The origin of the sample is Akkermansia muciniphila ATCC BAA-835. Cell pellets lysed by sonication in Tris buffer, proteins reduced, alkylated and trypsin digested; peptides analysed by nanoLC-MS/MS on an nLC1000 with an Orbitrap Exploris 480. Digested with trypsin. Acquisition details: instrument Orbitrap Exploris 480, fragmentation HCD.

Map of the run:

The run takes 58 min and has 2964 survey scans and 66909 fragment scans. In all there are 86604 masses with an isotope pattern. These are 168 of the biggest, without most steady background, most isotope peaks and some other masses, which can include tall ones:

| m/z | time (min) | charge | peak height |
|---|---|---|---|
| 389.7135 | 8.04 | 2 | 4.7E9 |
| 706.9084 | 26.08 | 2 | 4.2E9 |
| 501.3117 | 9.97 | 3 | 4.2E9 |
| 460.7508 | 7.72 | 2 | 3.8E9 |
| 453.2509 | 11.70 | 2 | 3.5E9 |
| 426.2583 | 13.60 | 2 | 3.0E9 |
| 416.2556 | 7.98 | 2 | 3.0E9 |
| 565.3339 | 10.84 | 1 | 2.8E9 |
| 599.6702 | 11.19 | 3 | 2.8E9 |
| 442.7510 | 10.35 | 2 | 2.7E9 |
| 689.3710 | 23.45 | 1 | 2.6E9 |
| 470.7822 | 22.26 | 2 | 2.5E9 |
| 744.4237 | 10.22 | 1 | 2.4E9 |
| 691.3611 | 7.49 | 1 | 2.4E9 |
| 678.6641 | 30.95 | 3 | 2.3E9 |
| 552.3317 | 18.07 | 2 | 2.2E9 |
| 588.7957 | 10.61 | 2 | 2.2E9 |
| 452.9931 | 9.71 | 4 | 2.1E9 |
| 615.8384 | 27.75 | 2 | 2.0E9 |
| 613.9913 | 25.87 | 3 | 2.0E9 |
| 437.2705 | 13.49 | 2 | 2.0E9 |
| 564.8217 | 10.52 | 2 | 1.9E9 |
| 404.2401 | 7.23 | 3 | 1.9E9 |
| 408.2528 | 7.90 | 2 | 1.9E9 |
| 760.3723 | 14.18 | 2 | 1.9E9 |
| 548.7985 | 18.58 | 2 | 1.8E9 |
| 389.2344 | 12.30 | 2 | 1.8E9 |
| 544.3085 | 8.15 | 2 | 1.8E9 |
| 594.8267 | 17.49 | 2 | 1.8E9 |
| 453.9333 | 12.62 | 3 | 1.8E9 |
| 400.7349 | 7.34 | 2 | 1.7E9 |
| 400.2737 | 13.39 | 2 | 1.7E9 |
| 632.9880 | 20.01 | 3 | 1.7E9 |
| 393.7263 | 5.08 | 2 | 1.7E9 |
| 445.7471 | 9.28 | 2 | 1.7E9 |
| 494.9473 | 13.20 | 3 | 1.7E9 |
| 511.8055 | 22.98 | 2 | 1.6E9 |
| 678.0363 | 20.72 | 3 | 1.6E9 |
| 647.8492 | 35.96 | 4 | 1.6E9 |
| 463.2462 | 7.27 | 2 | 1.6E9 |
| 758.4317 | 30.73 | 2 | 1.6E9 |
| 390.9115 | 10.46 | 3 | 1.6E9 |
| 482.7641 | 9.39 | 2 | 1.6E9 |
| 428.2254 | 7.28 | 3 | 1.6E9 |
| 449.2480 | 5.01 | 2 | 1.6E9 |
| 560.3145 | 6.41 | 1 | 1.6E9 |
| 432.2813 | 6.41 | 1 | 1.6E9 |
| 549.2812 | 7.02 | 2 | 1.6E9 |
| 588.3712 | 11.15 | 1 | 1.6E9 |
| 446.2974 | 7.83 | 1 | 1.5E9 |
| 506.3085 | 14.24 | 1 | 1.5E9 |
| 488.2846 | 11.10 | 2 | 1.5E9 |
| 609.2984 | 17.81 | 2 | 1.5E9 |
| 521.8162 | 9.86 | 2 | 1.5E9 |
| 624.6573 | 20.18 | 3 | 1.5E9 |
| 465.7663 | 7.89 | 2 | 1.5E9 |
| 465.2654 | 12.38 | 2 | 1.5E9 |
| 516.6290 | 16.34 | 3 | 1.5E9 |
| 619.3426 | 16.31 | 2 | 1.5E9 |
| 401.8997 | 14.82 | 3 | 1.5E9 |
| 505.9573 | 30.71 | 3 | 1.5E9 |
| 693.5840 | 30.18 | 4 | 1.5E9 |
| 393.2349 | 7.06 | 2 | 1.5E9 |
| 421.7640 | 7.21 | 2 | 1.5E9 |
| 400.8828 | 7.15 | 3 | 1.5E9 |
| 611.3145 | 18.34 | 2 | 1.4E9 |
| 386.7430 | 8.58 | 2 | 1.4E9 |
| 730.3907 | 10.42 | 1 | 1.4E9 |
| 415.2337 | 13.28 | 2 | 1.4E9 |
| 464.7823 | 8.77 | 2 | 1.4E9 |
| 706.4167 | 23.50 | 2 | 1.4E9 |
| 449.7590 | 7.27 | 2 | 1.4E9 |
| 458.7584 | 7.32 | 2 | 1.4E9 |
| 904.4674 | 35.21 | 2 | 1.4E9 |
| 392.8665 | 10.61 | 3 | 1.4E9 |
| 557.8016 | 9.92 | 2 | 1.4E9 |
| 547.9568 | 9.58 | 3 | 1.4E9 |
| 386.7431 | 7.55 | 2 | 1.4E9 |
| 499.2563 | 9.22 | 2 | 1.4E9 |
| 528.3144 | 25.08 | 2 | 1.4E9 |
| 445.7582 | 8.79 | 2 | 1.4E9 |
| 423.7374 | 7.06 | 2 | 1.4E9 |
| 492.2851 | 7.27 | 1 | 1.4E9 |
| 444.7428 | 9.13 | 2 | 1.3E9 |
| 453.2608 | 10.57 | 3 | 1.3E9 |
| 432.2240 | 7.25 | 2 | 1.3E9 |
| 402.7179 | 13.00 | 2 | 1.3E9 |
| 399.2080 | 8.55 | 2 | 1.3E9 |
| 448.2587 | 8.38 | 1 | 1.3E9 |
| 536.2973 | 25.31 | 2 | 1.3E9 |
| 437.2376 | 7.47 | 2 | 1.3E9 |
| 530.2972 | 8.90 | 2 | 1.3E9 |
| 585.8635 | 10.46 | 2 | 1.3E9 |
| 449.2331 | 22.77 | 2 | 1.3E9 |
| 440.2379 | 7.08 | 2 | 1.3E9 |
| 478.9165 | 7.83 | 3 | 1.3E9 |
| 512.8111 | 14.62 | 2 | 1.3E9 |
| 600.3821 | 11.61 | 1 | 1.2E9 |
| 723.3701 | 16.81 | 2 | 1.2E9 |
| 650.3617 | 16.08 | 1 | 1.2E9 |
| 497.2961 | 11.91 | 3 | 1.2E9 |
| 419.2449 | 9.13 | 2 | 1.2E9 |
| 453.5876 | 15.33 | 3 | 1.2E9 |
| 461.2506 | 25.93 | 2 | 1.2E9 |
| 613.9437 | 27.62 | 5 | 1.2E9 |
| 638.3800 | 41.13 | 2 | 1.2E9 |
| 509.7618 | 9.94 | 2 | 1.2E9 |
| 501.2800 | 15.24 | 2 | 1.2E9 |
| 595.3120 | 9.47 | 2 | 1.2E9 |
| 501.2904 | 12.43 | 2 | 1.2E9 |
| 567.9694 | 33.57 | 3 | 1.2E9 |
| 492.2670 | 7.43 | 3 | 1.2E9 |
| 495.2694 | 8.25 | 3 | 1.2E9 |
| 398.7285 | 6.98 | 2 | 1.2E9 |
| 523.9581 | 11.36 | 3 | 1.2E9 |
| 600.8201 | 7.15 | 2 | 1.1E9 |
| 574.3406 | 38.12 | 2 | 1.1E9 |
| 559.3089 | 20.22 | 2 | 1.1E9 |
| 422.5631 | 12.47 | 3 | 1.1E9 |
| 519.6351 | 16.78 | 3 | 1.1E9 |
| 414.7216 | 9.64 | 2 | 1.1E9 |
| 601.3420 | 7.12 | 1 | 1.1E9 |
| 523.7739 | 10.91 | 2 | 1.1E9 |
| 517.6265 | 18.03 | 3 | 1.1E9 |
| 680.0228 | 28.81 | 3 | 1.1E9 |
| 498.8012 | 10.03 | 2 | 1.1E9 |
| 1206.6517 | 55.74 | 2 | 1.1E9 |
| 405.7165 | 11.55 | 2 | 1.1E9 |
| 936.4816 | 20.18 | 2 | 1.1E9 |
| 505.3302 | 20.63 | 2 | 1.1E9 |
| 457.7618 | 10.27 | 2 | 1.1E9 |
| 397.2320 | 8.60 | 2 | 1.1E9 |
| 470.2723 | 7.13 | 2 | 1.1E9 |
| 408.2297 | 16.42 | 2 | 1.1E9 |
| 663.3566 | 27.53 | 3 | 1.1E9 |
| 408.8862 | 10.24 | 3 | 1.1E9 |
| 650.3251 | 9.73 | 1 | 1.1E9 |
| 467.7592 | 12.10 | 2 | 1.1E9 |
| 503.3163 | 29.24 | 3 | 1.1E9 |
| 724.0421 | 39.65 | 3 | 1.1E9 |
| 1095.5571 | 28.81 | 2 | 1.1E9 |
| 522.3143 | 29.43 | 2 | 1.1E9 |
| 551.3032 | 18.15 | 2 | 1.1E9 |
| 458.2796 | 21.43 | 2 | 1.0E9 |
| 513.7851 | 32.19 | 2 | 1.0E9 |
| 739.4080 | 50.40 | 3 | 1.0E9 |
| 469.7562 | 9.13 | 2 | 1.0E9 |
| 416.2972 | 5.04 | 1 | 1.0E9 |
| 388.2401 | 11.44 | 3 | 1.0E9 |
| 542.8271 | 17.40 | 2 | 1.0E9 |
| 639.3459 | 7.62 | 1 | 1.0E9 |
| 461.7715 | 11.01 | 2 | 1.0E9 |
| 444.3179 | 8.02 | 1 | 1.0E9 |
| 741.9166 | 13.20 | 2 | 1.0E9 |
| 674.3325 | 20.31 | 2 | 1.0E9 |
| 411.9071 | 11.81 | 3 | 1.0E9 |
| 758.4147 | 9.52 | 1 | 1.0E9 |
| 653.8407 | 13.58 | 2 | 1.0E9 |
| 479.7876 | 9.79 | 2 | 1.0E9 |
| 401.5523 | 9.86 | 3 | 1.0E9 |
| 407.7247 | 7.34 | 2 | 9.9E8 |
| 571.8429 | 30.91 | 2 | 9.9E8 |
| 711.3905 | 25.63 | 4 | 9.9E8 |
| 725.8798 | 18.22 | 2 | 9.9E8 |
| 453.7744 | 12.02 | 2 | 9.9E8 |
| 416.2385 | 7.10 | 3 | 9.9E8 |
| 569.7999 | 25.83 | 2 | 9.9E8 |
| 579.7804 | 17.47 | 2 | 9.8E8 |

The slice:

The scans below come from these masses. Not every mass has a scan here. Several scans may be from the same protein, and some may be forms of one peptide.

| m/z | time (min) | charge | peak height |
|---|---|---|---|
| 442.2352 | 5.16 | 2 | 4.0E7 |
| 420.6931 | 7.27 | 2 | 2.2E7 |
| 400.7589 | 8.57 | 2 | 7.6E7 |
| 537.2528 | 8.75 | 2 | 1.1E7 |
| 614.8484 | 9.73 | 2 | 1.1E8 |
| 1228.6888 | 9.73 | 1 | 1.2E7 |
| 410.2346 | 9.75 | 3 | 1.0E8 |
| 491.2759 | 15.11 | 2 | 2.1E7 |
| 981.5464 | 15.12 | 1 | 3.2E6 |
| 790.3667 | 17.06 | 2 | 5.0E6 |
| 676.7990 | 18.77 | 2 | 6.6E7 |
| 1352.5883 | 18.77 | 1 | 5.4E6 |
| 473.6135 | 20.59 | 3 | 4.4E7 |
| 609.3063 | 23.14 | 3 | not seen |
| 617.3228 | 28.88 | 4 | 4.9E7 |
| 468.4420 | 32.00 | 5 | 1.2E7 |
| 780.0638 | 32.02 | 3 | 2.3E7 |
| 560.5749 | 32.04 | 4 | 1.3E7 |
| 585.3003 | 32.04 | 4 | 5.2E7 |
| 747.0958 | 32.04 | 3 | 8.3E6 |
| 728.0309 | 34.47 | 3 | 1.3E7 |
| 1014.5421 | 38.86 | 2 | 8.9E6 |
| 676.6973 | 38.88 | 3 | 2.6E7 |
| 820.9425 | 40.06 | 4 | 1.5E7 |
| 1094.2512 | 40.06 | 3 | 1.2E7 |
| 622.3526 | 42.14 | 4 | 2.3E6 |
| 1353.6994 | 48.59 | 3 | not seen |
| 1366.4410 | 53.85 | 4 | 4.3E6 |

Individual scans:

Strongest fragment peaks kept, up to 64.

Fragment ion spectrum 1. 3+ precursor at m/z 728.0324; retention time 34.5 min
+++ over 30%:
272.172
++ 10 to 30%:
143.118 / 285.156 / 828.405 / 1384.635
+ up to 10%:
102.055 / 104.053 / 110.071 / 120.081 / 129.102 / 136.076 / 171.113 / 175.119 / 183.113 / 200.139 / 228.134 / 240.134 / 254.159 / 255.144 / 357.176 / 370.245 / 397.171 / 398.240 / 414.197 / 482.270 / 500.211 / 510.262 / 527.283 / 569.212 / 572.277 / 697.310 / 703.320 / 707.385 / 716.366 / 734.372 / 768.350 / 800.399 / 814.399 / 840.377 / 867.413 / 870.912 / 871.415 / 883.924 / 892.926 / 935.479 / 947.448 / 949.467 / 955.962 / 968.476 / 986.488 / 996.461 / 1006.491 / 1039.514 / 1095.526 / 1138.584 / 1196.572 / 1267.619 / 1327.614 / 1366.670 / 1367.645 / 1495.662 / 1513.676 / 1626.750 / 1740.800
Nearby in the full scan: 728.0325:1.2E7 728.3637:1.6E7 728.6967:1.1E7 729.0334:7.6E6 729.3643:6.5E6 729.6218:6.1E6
Peak assignments: 272.172 y2; 285.156 b3; 143.118 a2; 828.405 y15 2+; 892.926 y16 2+; 171.113 b2; 200.139 internal-AK; 840.377 y7; 228.134 internal-IN; 175.119 y1; 1006.491 y18 2+; 1039.514 y9; 398.240 b4; 949.467 y17 2+; 370.245 a4; 968.476 y8; 734.372 y13 2+; 955.962 b18 2+; 703.320 y6; 1267.619 y11; 357.176 internal-NLE; 1138.584 y10; 414.197 internal-NLEG; 110.071 immonium H; 255.144 y2-NH3; 572.277 y5; 947.448 b18-NH3 2+; 883.924 y16-H2O 2+; 104.053 immonium M; 254.159 y2-H2O; 102.055 immonium E; 527.283 b5
Peptide candidates:
1. GINLEGMTVEVAKHMNADPR | 99%
Protein: OsmC family protein (Amuc_0342, B2UMX5)

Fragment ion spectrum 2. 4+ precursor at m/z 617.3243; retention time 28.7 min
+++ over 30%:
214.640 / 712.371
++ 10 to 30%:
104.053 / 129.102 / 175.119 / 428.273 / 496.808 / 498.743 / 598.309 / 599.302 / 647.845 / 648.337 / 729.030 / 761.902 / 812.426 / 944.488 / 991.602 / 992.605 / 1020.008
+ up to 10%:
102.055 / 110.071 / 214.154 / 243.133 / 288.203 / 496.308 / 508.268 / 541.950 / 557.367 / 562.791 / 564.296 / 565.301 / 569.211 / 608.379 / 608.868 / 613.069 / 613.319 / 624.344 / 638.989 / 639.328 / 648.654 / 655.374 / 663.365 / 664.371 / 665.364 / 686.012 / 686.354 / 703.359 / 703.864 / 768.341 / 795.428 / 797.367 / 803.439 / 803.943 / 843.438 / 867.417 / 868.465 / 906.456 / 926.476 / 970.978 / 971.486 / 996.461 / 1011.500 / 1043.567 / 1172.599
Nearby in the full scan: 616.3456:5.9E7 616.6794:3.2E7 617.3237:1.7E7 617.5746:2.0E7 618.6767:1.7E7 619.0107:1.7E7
Peak assignments: 214.640 y3 2+; 712.371 y12 2+; 1020.008 b19 2+; 428.273 y3; 598.309 y10 2+; 647.845 y11 2+; 944.488 b9; 175.119 y1; 761.902 y13 2+; 498.743 y8 2+; 812.426 y14 2+; 104.053 immonium M; 843.438 b8; 102.055 immonium E; 613.069 p-NH3 4+; 562.791 y9 2+; 926.476 b9-H2O; 906.456 y16 2+; 613.319 p-NH3 4+ 13C; 971.486 y17 2+ 13C; 1011.500 b19-NH3 2+; 110.071 immonium H; 243.133 internal-LE; 639.328 y11-NH3 2+; 1172.599 b11; 508.268 y13 3+; 970.978 y17 2+; 541.950 y14 3+; 655.374 b6; 703.359 y12-H2O 2+; 795.428 b15-H2O 2+
Peptide candidates:
1. KGINLEGMTVEVAKHMNADPRR | 99%
Protein: OsmC family protein (Amuc_0342, B2UMX5)

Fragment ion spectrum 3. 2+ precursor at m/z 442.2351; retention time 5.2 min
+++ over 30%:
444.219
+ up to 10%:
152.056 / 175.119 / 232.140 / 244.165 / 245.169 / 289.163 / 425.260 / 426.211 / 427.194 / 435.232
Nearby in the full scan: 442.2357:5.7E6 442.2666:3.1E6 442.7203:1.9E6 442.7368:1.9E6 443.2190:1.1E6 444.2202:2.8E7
Peak assignments: none made
Peptide candidates: no confident match

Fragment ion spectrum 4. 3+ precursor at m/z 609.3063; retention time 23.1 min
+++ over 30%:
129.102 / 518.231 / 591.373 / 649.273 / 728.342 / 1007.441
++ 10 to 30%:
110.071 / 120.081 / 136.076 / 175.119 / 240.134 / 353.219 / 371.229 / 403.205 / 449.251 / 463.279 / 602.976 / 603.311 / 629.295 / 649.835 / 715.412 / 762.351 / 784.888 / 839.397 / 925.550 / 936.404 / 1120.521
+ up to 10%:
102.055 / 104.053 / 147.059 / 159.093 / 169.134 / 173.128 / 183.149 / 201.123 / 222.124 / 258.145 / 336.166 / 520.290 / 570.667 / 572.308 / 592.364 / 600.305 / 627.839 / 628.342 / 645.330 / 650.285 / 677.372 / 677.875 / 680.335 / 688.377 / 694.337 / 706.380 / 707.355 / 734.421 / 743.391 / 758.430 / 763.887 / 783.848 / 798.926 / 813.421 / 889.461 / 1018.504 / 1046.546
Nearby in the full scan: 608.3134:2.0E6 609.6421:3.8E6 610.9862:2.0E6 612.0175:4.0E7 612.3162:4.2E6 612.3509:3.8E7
Peak assignments: 649.273 y6; 1007.441 y9; 728.342 y13 2+; 518.231 y5; 240.134 b2-H2O; 403.205 y4; 936.404 y8; 110.071 immonium H; 784.888 y14 2+; 371.229 b3; 762.351 y7; 1120.521 y10; 175.119 y1; 353.219 b3-H2O; 449.251 internal-LPTH; 629.295 y11 2+; 258.145 b2; 336.166 internal-PTH; 520.290 internal-PTHIA; 104.053 immonium M; 688.377 b6-H2O; 1046.546 b9-H2O; 102.055 a1; 694.337 internal-PTHIAC[+71.0371]
Peptide candidates:
1. EKLPTHIAC[+71.0371]IMDGNGR | 90%
Protein: Isoprenyl transferase (Amuc_1193, B2URD3)

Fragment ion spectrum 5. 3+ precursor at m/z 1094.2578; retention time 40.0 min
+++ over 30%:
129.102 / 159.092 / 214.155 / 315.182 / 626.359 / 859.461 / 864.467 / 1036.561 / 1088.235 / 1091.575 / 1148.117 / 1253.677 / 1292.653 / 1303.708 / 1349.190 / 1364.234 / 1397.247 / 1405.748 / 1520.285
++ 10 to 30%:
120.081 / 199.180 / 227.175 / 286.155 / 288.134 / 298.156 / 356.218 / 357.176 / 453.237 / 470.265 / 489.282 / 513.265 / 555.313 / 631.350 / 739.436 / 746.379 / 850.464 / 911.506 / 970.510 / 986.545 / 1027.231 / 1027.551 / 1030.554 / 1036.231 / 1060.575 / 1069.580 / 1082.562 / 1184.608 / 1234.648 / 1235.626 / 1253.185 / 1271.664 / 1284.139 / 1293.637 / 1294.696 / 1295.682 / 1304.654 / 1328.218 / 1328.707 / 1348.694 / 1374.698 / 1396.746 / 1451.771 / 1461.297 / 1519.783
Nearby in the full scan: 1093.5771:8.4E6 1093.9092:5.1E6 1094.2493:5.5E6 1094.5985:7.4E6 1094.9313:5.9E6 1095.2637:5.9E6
Peak assignments: 1148.117 b21 2+; 159.092 immonium W; 1253.677 b12; 1397.247 b25 2+ 13C; 626.359 b6; 864.467 b16 2+; 1091.575 b20 2+; 1303.708 b24 2+; 315.182 internal-WK; 1294.696 b24-H2O 2+; 227.175 b2; 1069.580 y18-H2O 2+; 199.180 a2; 489.282 y4; 1253.185 b23 2+; 986.545 y8; 1396.746 b25 2+; 555.313 b5; 286.155 internal-WV; 970.510 b18 2+; 1082.562 b20-H2O 2+; 1271.664 y22 2+; 739.436 b7; 356.218 b3; 288.134 internal-TW; 1451.771 b26-H2O 2+; 1328.218 y23 2+
Peptide candidates:
1. LLEQAALSCPVKHSLHPDIEIPITWKWVG | 90%
Protein: OsmC family protein (Amuc_0342, B2UMX5)

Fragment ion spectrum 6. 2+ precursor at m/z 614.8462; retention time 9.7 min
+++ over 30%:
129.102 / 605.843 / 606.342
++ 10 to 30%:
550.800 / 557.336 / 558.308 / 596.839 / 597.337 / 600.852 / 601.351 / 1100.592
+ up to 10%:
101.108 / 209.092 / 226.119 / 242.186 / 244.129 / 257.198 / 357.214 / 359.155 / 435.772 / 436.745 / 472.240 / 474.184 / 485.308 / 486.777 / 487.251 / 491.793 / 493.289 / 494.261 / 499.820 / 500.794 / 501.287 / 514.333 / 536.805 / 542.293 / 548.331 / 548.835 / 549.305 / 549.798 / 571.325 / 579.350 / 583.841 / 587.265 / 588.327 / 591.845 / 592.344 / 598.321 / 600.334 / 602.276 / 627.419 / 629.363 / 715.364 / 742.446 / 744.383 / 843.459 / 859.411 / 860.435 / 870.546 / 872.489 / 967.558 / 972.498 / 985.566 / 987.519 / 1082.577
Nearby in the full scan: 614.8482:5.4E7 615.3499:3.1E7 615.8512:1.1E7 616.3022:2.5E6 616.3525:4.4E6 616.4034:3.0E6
Peak assignments: 606.342 p-NH3 2+; 129.102 y1-H2O; 605.843 p-H2O 2+; 1100.592 y10; 550.800 y10 2+; 987.519 y9; 859.411 y8; 1082.577 b10; 542.293 y10-NH3 2+; 494.261 y9 2+; 242.186 b2; 101.108 a1; 472.240 y4
Peptide candidates:
1. KIKSRGSGHMK | 90%
Protein: Uncharacterized protein (Amuc_0150, B2ULV0)

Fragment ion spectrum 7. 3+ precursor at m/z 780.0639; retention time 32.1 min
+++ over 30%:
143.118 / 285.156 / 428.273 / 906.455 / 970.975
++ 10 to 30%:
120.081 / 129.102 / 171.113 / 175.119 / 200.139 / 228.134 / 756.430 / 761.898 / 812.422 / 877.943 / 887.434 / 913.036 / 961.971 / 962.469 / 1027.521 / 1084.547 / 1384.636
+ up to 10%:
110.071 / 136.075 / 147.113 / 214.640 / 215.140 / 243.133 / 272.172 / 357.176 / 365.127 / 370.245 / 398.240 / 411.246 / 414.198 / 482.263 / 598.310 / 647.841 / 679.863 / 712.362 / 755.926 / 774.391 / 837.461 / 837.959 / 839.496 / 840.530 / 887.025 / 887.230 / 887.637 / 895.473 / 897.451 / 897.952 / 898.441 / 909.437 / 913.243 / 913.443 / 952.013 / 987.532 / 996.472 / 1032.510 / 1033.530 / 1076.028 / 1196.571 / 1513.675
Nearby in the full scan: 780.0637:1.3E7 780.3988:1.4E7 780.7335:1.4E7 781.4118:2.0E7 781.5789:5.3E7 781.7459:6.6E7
Relative to scan 2, this peptide measures about 128.10 Da lighter. Recurring here: scan 2's y3 2+, y10 2+, y11 2+, y12 2+, y13 2+, y14 2+, y16 2+ and y17 2+.
Peak assignments: 906.455 y16 2+; 970.975 y17 2+; 428.273 y3; 285.156 b3; 143.118 a2; 1027.521 y18 2+; 812.422 y14 2+; 1084.547 y19 2+; 200.139 internal-AK; 171.113 b2; 175.119 y1; 962.469 y17-NH3 2+; 877.943 y15 2+; 228.134 internal-IN; 961.971 y17-H2O 2+; 761.898 y13 2+; 712.362 y12 2+; 215.140 internal-LE-CO; 214.640 y3 2+; 398.240 b4; 370.245 a4; 898.441 b17 2+; 110.071 immonium H; 1076.028 y19-NH3 2+; 996.472 y8; 411.246 y3-NH3; 357.176 internal-NLE; 774.391 p-NH3 3+; 243.133 internal-LE; 647.841 y11 2+; 414.198 internal-NLEG; 598.310 y10 2+; 897.451 b9-H2O
Peptide candidates:
1. GINLEGMTVEVAKHMNADPRR | 99%
Protein: OsmC family protein (Amuc_0342, B2UMX5)

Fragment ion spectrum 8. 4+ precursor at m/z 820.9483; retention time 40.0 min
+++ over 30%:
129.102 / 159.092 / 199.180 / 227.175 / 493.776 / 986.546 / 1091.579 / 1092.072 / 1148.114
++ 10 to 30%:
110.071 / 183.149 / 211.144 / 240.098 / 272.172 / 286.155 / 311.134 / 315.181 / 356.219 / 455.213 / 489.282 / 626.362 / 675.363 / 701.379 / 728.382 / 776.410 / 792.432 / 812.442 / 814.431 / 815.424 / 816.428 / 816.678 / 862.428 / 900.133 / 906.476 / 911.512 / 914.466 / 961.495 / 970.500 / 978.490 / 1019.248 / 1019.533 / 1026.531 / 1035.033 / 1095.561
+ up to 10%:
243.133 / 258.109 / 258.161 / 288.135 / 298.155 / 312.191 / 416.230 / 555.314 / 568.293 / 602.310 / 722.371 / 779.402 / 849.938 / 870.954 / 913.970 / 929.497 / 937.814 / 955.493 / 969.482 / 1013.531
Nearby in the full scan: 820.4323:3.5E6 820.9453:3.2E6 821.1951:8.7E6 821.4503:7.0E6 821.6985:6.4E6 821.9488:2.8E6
The same neutral mass as scan 5, at another charge and at about the same time. Recurring here: that scan's b2, b3, b5, b18 2+, b20 2+, b21 2+, y4 and y8.
Peak assignments: 199.180 a2; 1092.072 b20 2+ 13C; 227.175 b2; 159.092 immonium W; 1091.579 b20 2+; 986.546 y8; 1148.114 b21 2+; 493.776 y8 2+; 776.410 y6; 183.149 internal-IP-CO; 626.362 internal-PITWK; 315.181 internal-WK; 970.500 b18 2+; 812.442 internal-PITWKW; 110.071 immonium H; 489.282 y4; 356.219 b3; 286.155 internal-WV; 240.098 internal-EQ-H2O; 1026.531 b10; 455.213 internal-PDIE; 211.144 internal-IP; 961.495 b18-H2O 2+; 675.363 y5; 258.109 internal-EQ; 288.135 internal-TW; 243.133 internal-LE; 555.314 b5; 602.310 internal-TWKW; 258.161 internal-WV-CO; 416.230 internal-TWK; 312.191 internal-PIT
Peptide candidates:
1. LLEQAALSCPVKHSLHPDIEIPITWKWVG | 90%
Protein: OsmC family protein (Amuc_0342, B2UMX5)

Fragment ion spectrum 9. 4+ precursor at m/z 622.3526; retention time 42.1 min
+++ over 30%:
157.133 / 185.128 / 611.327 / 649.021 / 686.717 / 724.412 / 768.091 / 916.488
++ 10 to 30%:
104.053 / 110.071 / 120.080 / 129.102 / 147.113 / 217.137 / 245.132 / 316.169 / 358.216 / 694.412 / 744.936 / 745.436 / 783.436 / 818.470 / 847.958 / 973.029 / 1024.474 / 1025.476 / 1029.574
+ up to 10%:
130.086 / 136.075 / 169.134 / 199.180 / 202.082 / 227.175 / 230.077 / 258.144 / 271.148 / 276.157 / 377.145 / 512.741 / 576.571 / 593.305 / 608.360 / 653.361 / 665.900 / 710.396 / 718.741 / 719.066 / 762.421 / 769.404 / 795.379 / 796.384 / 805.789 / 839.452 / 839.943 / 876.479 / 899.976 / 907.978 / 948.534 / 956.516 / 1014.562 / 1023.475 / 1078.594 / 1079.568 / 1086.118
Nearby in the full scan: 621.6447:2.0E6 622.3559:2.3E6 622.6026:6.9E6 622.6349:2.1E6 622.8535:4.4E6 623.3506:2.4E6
Peak assignments: 768.091 y18 3+; 157.133 a2; 724.412 y17 3+; 686.717 y16 3+; 916.488 y14 2+; 611.327 y14 3+; 185.128 b2; 649.021 y15 3+; 217.137 internal-LM-CO; 245.132 internal-LM; 104.053 immonium M; 847.958 y13 2+; 973.029 y15 2+; 129.102 y1-H2O; 358.216 internal-LML; 1029.574 y16 2+; 783.436 y12 2+; 147.113 y1; 120.080 immonium F; 316.169 b3; 110.071 immonium H; 199.180 internal-LL-CO; 227.175 internal-LL; 805.789 y19 3+; 130.086 y1-NH3; 276.157 y2; 839.452 y13-NH3 2+; 653.361 y10 2+; 258.144 y2-H2O; 907.978 y14-NH3 2+; 1086.118 y17 2+
Peptide candidates:
1. ALMLLLHEFLKKRLNQMMEK | 99%
Protein: Isoprenyl transferase (Amuc_1193, B2URD3)

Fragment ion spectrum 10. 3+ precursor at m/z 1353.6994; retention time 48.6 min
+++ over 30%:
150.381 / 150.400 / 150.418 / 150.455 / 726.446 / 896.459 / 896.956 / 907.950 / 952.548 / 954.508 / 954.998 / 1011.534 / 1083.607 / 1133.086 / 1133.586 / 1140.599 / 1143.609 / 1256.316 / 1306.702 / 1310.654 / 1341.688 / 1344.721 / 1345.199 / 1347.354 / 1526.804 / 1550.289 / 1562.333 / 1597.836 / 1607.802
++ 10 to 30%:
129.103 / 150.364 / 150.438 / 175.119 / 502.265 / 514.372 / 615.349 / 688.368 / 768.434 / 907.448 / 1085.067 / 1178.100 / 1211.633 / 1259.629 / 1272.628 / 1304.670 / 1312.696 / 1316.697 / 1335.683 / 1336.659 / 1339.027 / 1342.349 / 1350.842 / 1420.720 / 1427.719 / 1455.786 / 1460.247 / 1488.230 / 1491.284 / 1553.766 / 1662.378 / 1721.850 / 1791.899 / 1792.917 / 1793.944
Peak assignments: 952.548 y8; 1347.354 p-NH3 3+; 1083.607 b10; 1140.599 y10; 907.950 y16-H2O 2+; 954.508 b18 2+; 726.446 y6; 1792.917 b17; 1427.719 y13; 1312.696 y12; 514.372 y4; 688.368 b13-NH3 2+; 175.119 y1; 1211.633 y11
Peptide candidates:
1. IAEKVSRGELPPDAVTEDLFGEYLDTAGMPEPDLLIR at M+2 | 90%
Protein: Isoprenyl transferase (Amuc_1193, B2URD3)

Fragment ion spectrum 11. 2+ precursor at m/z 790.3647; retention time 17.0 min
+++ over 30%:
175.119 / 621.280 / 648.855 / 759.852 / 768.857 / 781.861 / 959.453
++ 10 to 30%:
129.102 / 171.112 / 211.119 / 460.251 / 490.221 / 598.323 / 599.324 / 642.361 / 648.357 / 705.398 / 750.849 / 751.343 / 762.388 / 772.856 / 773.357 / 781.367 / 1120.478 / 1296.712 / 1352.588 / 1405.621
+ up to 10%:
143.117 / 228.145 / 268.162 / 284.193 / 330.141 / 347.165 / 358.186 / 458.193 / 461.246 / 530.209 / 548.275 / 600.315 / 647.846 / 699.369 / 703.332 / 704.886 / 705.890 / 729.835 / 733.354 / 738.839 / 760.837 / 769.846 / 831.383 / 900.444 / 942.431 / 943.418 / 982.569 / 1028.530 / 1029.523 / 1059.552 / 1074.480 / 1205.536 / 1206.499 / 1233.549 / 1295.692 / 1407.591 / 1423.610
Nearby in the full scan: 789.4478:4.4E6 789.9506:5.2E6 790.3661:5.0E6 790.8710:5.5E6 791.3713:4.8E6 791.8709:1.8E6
Peak assignments: 621.280 b5; 175.119 y1; 959.453 y8; 781.861 p-NH3 2+; 1405.621 b12; 460.251 y4; 211.119 b2-NH3; 1120.478 b9; 1352.588 y11; 781.367 p-H2O 2+; 1074.480 y9; 942.431 y8-NH3; 358.186 b3-NH3; 1205.536 y10; 228.145 b2; 330.141 y3-NH3; 703.332 y6; 1233.549 b10; 347.165 y3; 831.383 y7
Peptide candidates:
1. ARFMDQQNELGDR | 99%
Protein: Uncharacterized protein (Amuc_1785, B2UMP7)

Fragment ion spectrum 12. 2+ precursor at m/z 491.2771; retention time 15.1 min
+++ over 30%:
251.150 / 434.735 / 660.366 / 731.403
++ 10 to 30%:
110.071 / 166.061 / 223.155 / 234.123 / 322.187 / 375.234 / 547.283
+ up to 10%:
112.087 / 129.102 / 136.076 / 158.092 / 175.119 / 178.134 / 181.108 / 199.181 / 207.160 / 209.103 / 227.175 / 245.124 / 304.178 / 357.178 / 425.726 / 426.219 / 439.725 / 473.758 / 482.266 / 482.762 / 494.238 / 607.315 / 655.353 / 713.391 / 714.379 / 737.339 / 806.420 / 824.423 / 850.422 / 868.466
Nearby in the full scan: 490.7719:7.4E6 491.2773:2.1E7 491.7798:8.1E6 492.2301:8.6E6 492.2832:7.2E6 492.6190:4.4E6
Peak assignments: 731.403 y7; 434.735 y8 2+; 251.150 b2; 660.366 y6; 322.187 b3; 547.283 y5; 110.071 immonium H; 223.155 a2; 375.234 y3; 175.119 y1; 209.103 internal-HA; 868.466 y8; 181.108 internal-HA-CO; 304.178 b3-H2O; 482.266 p-H2O 2+; 482.762 p-NH3 2+; 425.726 y8-H2O 2+; 714.379 y7-NH3; 713.391 y7-H2O; 245.124 y2-NH3; 158.092 y1-NH3; 112.087 immonium R-NH3; 357.178 internal-AIGD; 607.315 b6; 426.219 y8-NH3 2+
Peptide candidates:
1. LHAIGDLSR | 99%
Protein: Isoprenyl transferase (Amuc_1193, B2URD3)

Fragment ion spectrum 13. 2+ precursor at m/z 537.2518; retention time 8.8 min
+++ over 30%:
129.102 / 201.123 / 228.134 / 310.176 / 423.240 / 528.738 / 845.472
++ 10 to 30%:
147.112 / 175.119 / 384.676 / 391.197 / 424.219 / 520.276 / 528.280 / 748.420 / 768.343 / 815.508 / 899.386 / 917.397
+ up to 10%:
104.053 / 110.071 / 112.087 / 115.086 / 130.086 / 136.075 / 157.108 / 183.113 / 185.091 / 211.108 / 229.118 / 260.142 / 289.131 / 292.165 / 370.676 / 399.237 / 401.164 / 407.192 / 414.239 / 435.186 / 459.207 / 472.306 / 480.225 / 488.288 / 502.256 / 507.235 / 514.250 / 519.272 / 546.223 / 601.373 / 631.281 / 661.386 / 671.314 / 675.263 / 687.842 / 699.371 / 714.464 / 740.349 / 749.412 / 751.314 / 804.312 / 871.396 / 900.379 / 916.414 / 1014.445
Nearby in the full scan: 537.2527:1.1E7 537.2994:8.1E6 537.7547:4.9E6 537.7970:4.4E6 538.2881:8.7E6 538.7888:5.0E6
Peak assignments: 528.738 p-NH3 2+; 175.119 y1; 917.397 y7; 384.676 b6 2+; 528.280 b4; 899.386 b7; 768.343 b6; 871.396 a7; 804.312 y6; 546.223 y4; 675.263 y5; 110.071 immonium H; 104.053 immonium M; 631.281 b5; 399.237 b3; 157.108 y1-H2O; 289.131 y2-NH3; 900.379 y7-NH3; 112.087 immonium R-NH3; 740.349 a6; 751.314 b6-NH3; 459.207 y7 2+
Peptide candidates:
1. RLEECHMR | 99%
Protein: Uncharacterized protein (Amuc_1785, B2UMP7)

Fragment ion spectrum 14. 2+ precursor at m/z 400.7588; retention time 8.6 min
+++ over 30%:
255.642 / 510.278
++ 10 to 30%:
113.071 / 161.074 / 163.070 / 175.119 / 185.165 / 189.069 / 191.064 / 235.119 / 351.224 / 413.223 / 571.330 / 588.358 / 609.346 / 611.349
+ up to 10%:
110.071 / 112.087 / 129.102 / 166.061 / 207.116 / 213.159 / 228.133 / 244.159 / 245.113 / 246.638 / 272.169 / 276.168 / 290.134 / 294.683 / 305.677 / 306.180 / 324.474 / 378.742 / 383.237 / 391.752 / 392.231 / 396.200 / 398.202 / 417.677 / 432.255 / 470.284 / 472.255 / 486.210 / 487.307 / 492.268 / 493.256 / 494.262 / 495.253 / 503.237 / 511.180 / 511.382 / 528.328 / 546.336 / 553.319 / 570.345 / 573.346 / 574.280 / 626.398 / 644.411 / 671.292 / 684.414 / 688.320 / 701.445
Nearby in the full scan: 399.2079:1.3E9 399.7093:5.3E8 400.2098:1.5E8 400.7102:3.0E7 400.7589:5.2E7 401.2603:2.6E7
Peak assignments: 185.165 a2; 175.119 y1; 588.358 y5; 571.330 y5-NH3; 351.224 y6 2+; 391.752 p-H2O 2+; 684.414 y6-NH3; 213.159 b2; 701.445 y6; 470.284 y4-NH3; 487.307 y4; 294.683 y5 2+; 626.398 b6; 570.345 y5-H2O; 112.087 immonium R-NH3; 244.159 y4 2+
Peptide candidates:
1. VLTGVRR | 50%
Protein: Uncharacterized protein (Amuc_1785, B2UMP7), if the peptide is right

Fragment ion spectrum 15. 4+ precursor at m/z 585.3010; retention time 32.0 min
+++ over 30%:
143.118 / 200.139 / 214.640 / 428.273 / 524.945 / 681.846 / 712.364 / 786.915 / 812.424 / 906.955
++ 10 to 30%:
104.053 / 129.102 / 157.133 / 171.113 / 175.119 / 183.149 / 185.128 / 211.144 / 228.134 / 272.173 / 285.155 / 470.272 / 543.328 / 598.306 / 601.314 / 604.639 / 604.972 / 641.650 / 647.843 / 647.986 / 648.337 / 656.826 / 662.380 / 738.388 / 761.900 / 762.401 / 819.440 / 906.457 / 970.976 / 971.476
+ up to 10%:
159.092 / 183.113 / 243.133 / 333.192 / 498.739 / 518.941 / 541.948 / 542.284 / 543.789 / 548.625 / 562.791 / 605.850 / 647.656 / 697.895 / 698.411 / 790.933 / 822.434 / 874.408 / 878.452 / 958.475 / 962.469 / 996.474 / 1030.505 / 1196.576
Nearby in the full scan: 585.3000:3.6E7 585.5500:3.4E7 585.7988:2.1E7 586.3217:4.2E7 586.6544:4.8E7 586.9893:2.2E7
The same neutral mass as scan 7, at another charge and at about the same time. Recurring here: scan 7's y8, y10 2+, y11 2+, y12 2+, y13 2+, y14 2+, y16 2+ and y17 2+.
Peak assignments: 143.118 a2; 214.640 y3 2+; 428.273 y3; 712.364 y12 2+; 200.139 internal-AK; 906.955 y16 2+ 13C; 812.424 y14 2+; 285.155 b3; 906.457 y16 2+; 971.476 y17 2+ 13C; 762.401 y13 2+ 13C; 761.900 y13 2+; 604.972 y16 3+ 13C; 970.976 y17 2+; 171.113 b2; 647.843 y11 2+; 228.134 internal-IN; 175.119 y1; 598.306 y10 2+; 604.639 y16 3+; 647.986 y17 3+ 13C; 104.053 immonium M; 542.284 y14 3+ 13C; 541.948 y14 3+; 562.791 y9 2+; 647.656 y17 3+; 996.474 y8; 962.469 y17-NH3 2+; 498.739 y8 2+; 243.133 internal-LE
Peptide candidates:
1. GINLEGMTVEVAKHMNADPRR | 99%
Protein: OsmC family protein (Amuc_0342, B2UMX5)

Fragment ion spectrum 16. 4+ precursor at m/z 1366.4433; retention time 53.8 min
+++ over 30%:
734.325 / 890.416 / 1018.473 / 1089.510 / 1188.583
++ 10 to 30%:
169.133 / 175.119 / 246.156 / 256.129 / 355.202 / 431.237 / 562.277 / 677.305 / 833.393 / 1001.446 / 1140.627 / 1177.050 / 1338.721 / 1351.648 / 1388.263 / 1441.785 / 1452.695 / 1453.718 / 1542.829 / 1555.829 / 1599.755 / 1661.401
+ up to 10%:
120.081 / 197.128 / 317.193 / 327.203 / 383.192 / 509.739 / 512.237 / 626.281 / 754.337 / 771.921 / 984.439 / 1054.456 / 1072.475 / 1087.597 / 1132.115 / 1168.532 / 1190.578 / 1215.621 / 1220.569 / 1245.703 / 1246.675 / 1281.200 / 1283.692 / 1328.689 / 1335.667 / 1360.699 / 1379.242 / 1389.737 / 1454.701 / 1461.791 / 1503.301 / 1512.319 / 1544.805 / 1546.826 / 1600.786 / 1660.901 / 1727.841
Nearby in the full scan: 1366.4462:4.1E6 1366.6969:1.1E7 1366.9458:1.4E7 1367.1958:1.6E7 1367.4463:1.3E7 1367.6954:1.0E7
Peak assignments: none made
Peptide candidates: no confident match

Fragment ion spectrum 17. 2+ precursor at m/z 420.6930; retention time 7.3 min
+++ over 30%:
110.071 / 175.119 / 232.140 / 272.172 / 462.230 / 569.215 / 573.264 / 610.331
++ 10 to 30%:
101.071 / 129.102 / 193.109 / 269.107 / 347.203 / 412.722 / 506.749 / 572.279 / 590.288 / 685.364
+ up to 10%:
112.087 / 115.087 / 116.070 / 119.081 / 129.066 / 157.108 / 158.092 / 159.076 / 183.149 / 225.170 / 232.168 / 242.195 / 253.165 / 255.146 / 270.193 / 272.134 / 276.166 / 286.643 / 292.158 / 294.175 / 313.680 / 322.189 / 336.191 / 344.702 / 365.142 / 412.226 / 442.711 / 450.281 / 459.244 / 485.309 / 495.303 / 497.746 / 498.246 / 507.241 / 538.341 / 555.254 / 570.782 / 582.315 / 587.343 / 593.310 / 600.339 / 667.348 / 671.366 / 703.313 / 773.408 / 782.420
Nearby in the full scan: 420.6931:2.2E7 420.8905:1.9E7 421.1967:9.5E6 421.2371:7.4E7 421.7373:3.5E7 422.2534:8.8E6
Compared with scan 1, the neutral mass is about 1341.70 Da lighter. The peaks in common include scan 1's y1, y2, y5 and y6.
Peak assignments: 272.172 y2; 175.119 y1; 110.071 immonium H; 569.215 b5; 572.279 y5; 269.107 b2; 158.092 y1-NH3; 286.643 y5 2+; 555.254 y5-NH3; 703.313 y6; 255.146 y2-NH3; 157.108 y1-H2O; 365.142 b3-H2O; 112.087 immonium R-NH3
Peptide candidates:
1. HMNADPR | 95%
Protein: OsmC family protein (Amuc_0342, B2UMX5)
Likely interfering peptide: RIPQDGR (2+, m/z 421.24): 232.140 y2; 270.193 b2; 495.303 b4; 610.331 b5; 667.348 b6; 685.364 y6

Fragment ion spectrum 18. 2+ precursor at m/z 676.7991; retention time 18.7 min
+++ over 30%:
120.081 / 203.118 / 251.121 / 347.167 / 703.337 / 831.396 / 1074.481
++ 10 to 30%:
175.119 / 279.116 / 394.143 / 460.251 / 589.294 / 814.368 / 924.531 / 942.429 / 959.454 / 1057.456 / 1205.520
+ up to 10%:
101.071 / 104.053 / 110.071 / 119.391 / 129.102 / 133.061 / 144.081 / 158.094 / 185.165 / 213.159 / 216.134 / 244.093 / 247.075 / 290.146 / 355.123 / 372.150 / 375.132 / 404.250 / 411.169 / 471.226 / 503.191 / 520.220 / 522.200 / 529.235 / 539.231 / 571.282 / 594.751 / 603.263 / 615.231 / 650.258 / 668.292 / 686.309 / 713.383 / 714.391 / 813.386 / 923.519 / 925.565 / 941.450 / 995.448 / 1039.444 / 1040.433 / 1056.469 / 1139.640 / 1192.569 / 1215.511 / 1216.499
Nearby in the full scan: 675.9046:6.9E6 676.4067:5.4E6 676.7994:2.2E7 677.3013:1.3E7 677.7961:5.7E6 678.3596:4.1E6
Compared with scan 11, the neutral mass is about 227.13 Da lighter. Recurring here: scan 11's y1, y3, y4, y6, y7, y8, y9 and y10. Shifted by that mass: that scan's b5 to 394.143 (b3 here).
Peak assignments: 1074.481 y9; 251.121 a2; 703.337 y6; 120.081 immonium F; 831.396 y7; 347.167 y3; 959.454 y8; 460.251 y4; 175.119 y1; 942.429 y8-NH3; 279.116 b2; 1057.456 y9-NH3; 589.294 y5; 814.368 y7-NH3; 394.143 b3; 1205.520 y10; 244.093 internal-DQ; 471.226 y8-H2O 2+; 104.053 immonium M; 813.386 y7-H2O; 101.071 immonium Q; 372.150 internal-DQQ; 522.200 b4; 686.309 y6-NH3; 375.132 internal-MDQ; 290.146 y2; 247.075 internal-MD; 1056.469 y9-H2O; 571.282 y5-H2O; 650.258 b5; 941.450 y8-H2O; 594.751 y10-NH3 2+; 158.094 y1-NH3; 668.292 p-NH3 2+; 603.263 y10 2+; 529.235 y9-NH3 2+; 503.191 internal-MDQQ
Peptide candidates:
1. FMDQQNELGDR | 99%
Protein: Uncharacterized protein (Amuc_1785, B2UMP7)

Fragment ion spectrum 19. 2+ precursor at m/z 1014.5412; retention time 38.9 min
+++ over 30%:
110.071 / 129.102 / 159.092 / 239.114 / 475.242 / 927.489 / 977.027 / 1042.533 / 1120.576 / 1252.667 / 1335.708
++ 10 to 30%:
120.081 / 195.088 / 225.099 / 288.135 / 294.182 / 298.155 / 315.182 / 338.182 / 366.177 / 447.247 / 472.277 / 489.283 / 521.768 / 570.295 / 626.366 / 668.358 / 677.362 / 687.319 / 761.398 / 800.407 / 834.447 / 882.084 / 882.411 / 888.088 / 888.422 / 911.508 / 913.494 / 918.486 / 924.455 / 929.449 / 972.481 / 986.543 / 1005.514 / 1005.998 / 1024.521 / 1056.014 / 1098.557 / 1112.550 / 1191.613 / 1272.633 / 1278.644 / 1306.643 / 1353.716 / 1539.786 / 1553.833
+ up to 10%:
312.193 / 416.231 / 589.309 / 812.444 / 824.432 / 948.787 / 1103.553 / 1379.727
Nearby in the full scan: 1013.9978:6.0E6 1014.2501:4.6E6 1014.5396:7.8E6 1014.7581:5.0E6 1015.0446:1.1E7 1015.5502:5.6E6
Relative to scan 5, this peptide measures about 1252.68 Da lighter. The peaks in common include scan 5's y4 and y8. Moved by the same mass, divided by the ion's charge: scan 5's b21 2+ to 521.768 (b9 2+ here), b24 2+ to 677.362 (b12 2+ here).
Peak assignments: 110.071 immonium H; 1042.533 b9; 927.489 b15 2+; 475.242 b4; 159.092 immonium W; 1335.708 b12-H2O; 1252.667 b11; 977.027 b16 2+; 929.449 b8; 315.182 internal-WK; 668.358 b12-H2O 2+; 447.247 a4; 918.486 b15-H2O 2+; 626.366 internal-PITWK; 489.283 y4; 1353.716 b12; 986.543 y8; 225.099 b2; 1539.786 b13; 677.362 b12 2+; 834.447 b14 2+; 338.182 b3; 294.182 internal-PIT-H2O; 761.398 b13-H2O 2+; 800.407 b7; 1553.833 y13; 1024.521 b9-H2O; 570.295 b10 2+; 288.135 internal-TW; 687.319 b6; 521.768 b9 2+; 312.193 internal-PIT; 812.444 internal-PITWKW; 416.231 internal-TWK
Peptide candidates:
1. HSLHPDIEIPITWKWVG | 99%
Protein: OsmC family protein (Amuc_0342, B2UMX5)

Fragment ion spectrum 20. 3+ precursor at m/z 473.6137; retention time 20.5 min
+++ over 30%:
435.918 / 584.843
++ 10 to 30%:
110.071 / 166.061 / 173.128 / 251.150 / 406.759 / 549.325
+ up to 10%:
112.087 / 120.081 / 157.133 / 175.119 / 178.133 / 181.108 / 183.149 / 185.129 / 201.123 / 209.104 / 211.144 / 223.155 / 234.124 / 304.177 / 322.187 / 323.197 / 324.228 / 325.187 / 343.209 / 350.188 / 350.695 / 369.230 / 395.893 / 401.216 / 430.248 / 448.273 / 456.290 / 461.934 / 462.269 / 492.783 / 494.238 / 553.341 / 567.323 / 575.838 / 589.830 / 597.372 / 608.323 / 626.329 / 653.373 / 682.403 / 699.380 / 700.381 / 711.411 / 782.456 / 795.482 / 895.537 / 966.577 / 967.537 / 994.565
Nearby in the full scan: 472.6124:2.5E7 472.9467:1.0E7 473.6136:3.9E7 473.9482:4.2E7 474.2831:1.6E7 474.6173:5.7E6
Against scan 12, this peptide measures about 437.28 Da heavier. The peaks in common include that scan's b2, b3 and y1. Moved by the same mass, divided by the ion's charge: scan 12's y8 2+ to 653.373 (y12 2+ here).
Peak assignments: 584.843 y11 2+; 435.918 y12 3+; 549.325 y10 2+; 251.150 b2; 406.759 y7 2+; 110.071 immonium H; 173.128 internal-LS-CO; 492.783 y9 2+; 223.155 a2; 322.187 b3; 175.119 y1; 653.373 y12 2+; 967.537 y9-NH3; 209.104 internal-HA; 157.133 internal-AI-CO; 343.209 y3; 201.123 internal-LS; 183.149 internal-IP-CO; 211.144 internal-IP; 682.403 y6-NH3; 575.838 y11-H2O 2+; 181.108 internal-HA-CO; 456.290 y4; 795.482 y7-NH3; 185.129 internal-AI; 112.087 immonium R-NH3; 304.177 b3-H2O
Peptide candidates:
1. LHAIGDLSRIPAR | 70%
2. LHAIGDLSRLPAR | 30%
The I/L forms fit the peaks equally well.
Protein: Isoprenyl transferase (Amuc_1193, B2URD3)

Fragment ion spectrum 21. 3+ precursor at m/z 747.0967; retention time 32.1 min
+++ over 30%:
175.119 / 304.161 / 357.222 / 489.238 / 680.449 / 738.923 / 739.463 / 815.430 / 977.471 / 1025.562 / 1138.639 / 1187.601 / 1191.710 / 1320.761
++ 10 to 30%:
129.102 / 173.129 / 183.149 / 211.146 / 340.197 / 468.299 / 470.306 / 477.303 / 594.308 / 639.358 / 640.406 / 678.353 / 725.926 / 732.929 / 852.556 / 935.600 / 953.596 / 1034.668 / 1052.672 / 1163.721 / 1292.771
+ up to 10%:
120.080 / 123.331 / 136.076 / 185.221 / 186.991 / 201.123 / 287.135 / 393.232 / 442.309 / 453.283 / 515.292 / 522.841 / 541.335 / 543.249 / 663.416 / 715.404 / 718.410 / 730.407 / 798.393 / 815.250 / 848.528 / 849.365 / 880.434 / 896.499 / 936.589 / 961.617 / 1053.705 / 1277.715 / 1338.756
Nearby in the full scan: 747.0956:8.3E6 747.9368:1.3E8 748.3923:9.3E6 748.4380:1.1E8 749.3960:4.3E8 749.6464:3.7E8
Peak assignments: 977.471 y8; 489.238 y8 2+; 1187.601 y10; 739.463 b7; 129.102 y1-H2O; 468.299 b9-H2O 2+; 594.308 y10 2+; 935.600 b9-H2O; 477.303 b9 2+; 1052.672 b10; 678.353 y5; 953.596 b9; 1034.668 b10-H2O; 640.406 b6; 852.556 b8; 515.292 y4; 136.076 immonium Y; 936.589 b9-NH3; 541.335 b5
Peptide candidates:
1. IGKLEVVITVPLPSDYPDRK | 90%
Protein: OsmC family protein (Amuc_0342, B2UMX5)
Likely interfering peptide: SIRLPIPALTEER (2+, m/z 747.94): 175.119 y1; 201.123 b2; 304.161 y2; 357.222 b3; 470.306 b4; 680.449 b6; 815.430 y7; 961.617 b9; 1025.562 y9; 1138.639 y10; 1191.710 b11; 1320.761 b12

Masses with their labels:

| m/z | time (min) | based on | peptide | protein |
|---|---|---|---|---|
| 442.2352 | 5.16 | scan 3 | unassigned | - |
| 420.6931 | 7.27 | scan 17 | HMNADPR | OsmC family protein (B2UMX5) |
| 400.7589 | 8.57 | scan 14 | VLTGVRR (uncertain) | Uncharacterized protein (B2UMP7), if the peptide is right |
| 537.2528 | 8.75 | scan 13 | RLEECHMR | Uncharacterized protein (B2UMP7) |
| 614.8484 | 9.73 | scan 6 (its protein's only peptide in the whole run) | KIKSRGSGHMK | Uncharacterized protein (B2ULV0) (rests on one peptide) |
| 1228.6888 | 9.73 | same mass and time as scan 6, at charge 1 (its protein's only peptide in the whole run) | KIKSRGSGHMK | Uncharacterized protein (B2ULV0) (rests on one peptide) |
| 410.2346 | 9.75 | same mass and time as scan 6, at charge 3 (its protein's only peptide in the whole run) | KIKSRGSGHMK | Uncharacterized protein (B2ULV0) (rests on one peptide) |
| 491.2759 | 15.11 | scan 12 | LHAIGDLSR | Isoprenyl transferase (B2URD3) |
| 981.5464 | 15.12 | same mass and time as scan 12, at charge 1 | LHAIGDLSR | Isoprenyl transferase (B2URD3) |
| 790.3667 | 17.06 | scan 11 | ARFMDQQNELGDR | Uncharacterized protein (B2UMP7) |
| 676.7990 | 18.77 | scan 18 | FMDQQNELGDR | Uncharacterized protein (B2UMP7) |
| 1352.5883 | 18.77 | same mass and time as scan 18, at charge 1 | FMDQQNELGDR | Uncharacterized protein (B2UMP7) |
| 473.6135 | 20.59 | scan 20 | LHAIGDLSRIPAR (I or L uncertain) | Isoprenyl transferase (B2URD3) |
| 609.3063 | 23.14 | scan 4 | EKLPTHIAC[+71.0371]IMDGNGR | Isoprenyl transferase (B2URD3) |
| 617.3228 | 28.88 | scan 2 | KGINLEGMTVEVAKHMNADPRR | OsmC family protein (B2UMX5) |
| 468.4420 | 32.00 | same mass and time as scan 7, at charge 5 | GINLEGMTVEVAKHMNADPRR | OsmC family protein (B2UMX5) |
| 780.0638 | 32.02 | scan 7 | GINLEGMTVEVAKHMNADPRR | OsmC family protein (B2UMX5) |
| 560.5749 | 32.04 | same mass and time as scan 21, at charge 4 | IGKLEVVITVPLPSDYPDRK | OsmC family protein (B2UMX5) |
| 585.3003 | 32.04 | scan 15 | GINLEGMTVEVAKHMNADPRR | OsmC family protein (B2UMX5) |
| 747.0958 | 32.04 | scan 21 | IGKLEVVITVPLPSDYPDRK | OsmC family protein (B2UMX5) |
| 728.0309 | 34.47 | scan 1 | GINLEGMTVEVAKHMNADPR | OsmC family protein (B2UMX5) |
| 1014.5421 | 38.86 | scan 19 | HSLHPDIEIPITWKWVG | OsmC family protein (B2UMX5) |
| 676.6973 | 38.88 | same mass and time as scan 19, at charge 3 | HSLHPDIEIPITWKWVG | OsmC family protein (B2UMX5) |
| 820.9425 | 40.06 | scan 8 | LLEQAALSCPVKHSLHPDIEIPITWKWVG | OsmC family protein (B2UMX5) |
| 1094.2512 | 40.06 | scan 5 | LLEQAALSCPVKHSLHPDIEIPITWKWVG | OsmC family protein (B2UMX5) |
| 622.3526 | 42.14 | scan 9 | ALMLLLHEFLKKRLNQMMEK | Isoprenyl transferase (B2URD3) |
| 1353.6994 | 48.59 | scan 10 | IAEKVSRGELPPDAVTEDLFGEYLDTAGMPEPDLLIR at M+2 | Isoprenyl transferase (B2URD3) |
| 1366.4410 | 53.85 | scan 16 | unassigned | - |

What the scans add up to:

- Scans 1, 2, 5, 7, 8, 15, 17, 19 and 21: 7 peptides of OsmC family protein (Amuc_0342, B2UMX5). These scans cover residues 65-135 of its 135 residues.
- Scans 4, 9, 10, 12 and 20: 5 peptides of Isoprenyl transferase (Amuc_1193, B2URD3). These scans cover residues 7-22, 76-95, 99-111 and 150-186 of its 238 residues.
- Scans 11, 13 and 18: 3 peptides of Uncharacterized protein (Amuc_1785, B2UMP7). These scans cover residues 42-49 and 51-63 of its 195 residues. Scan 14 may belong here too.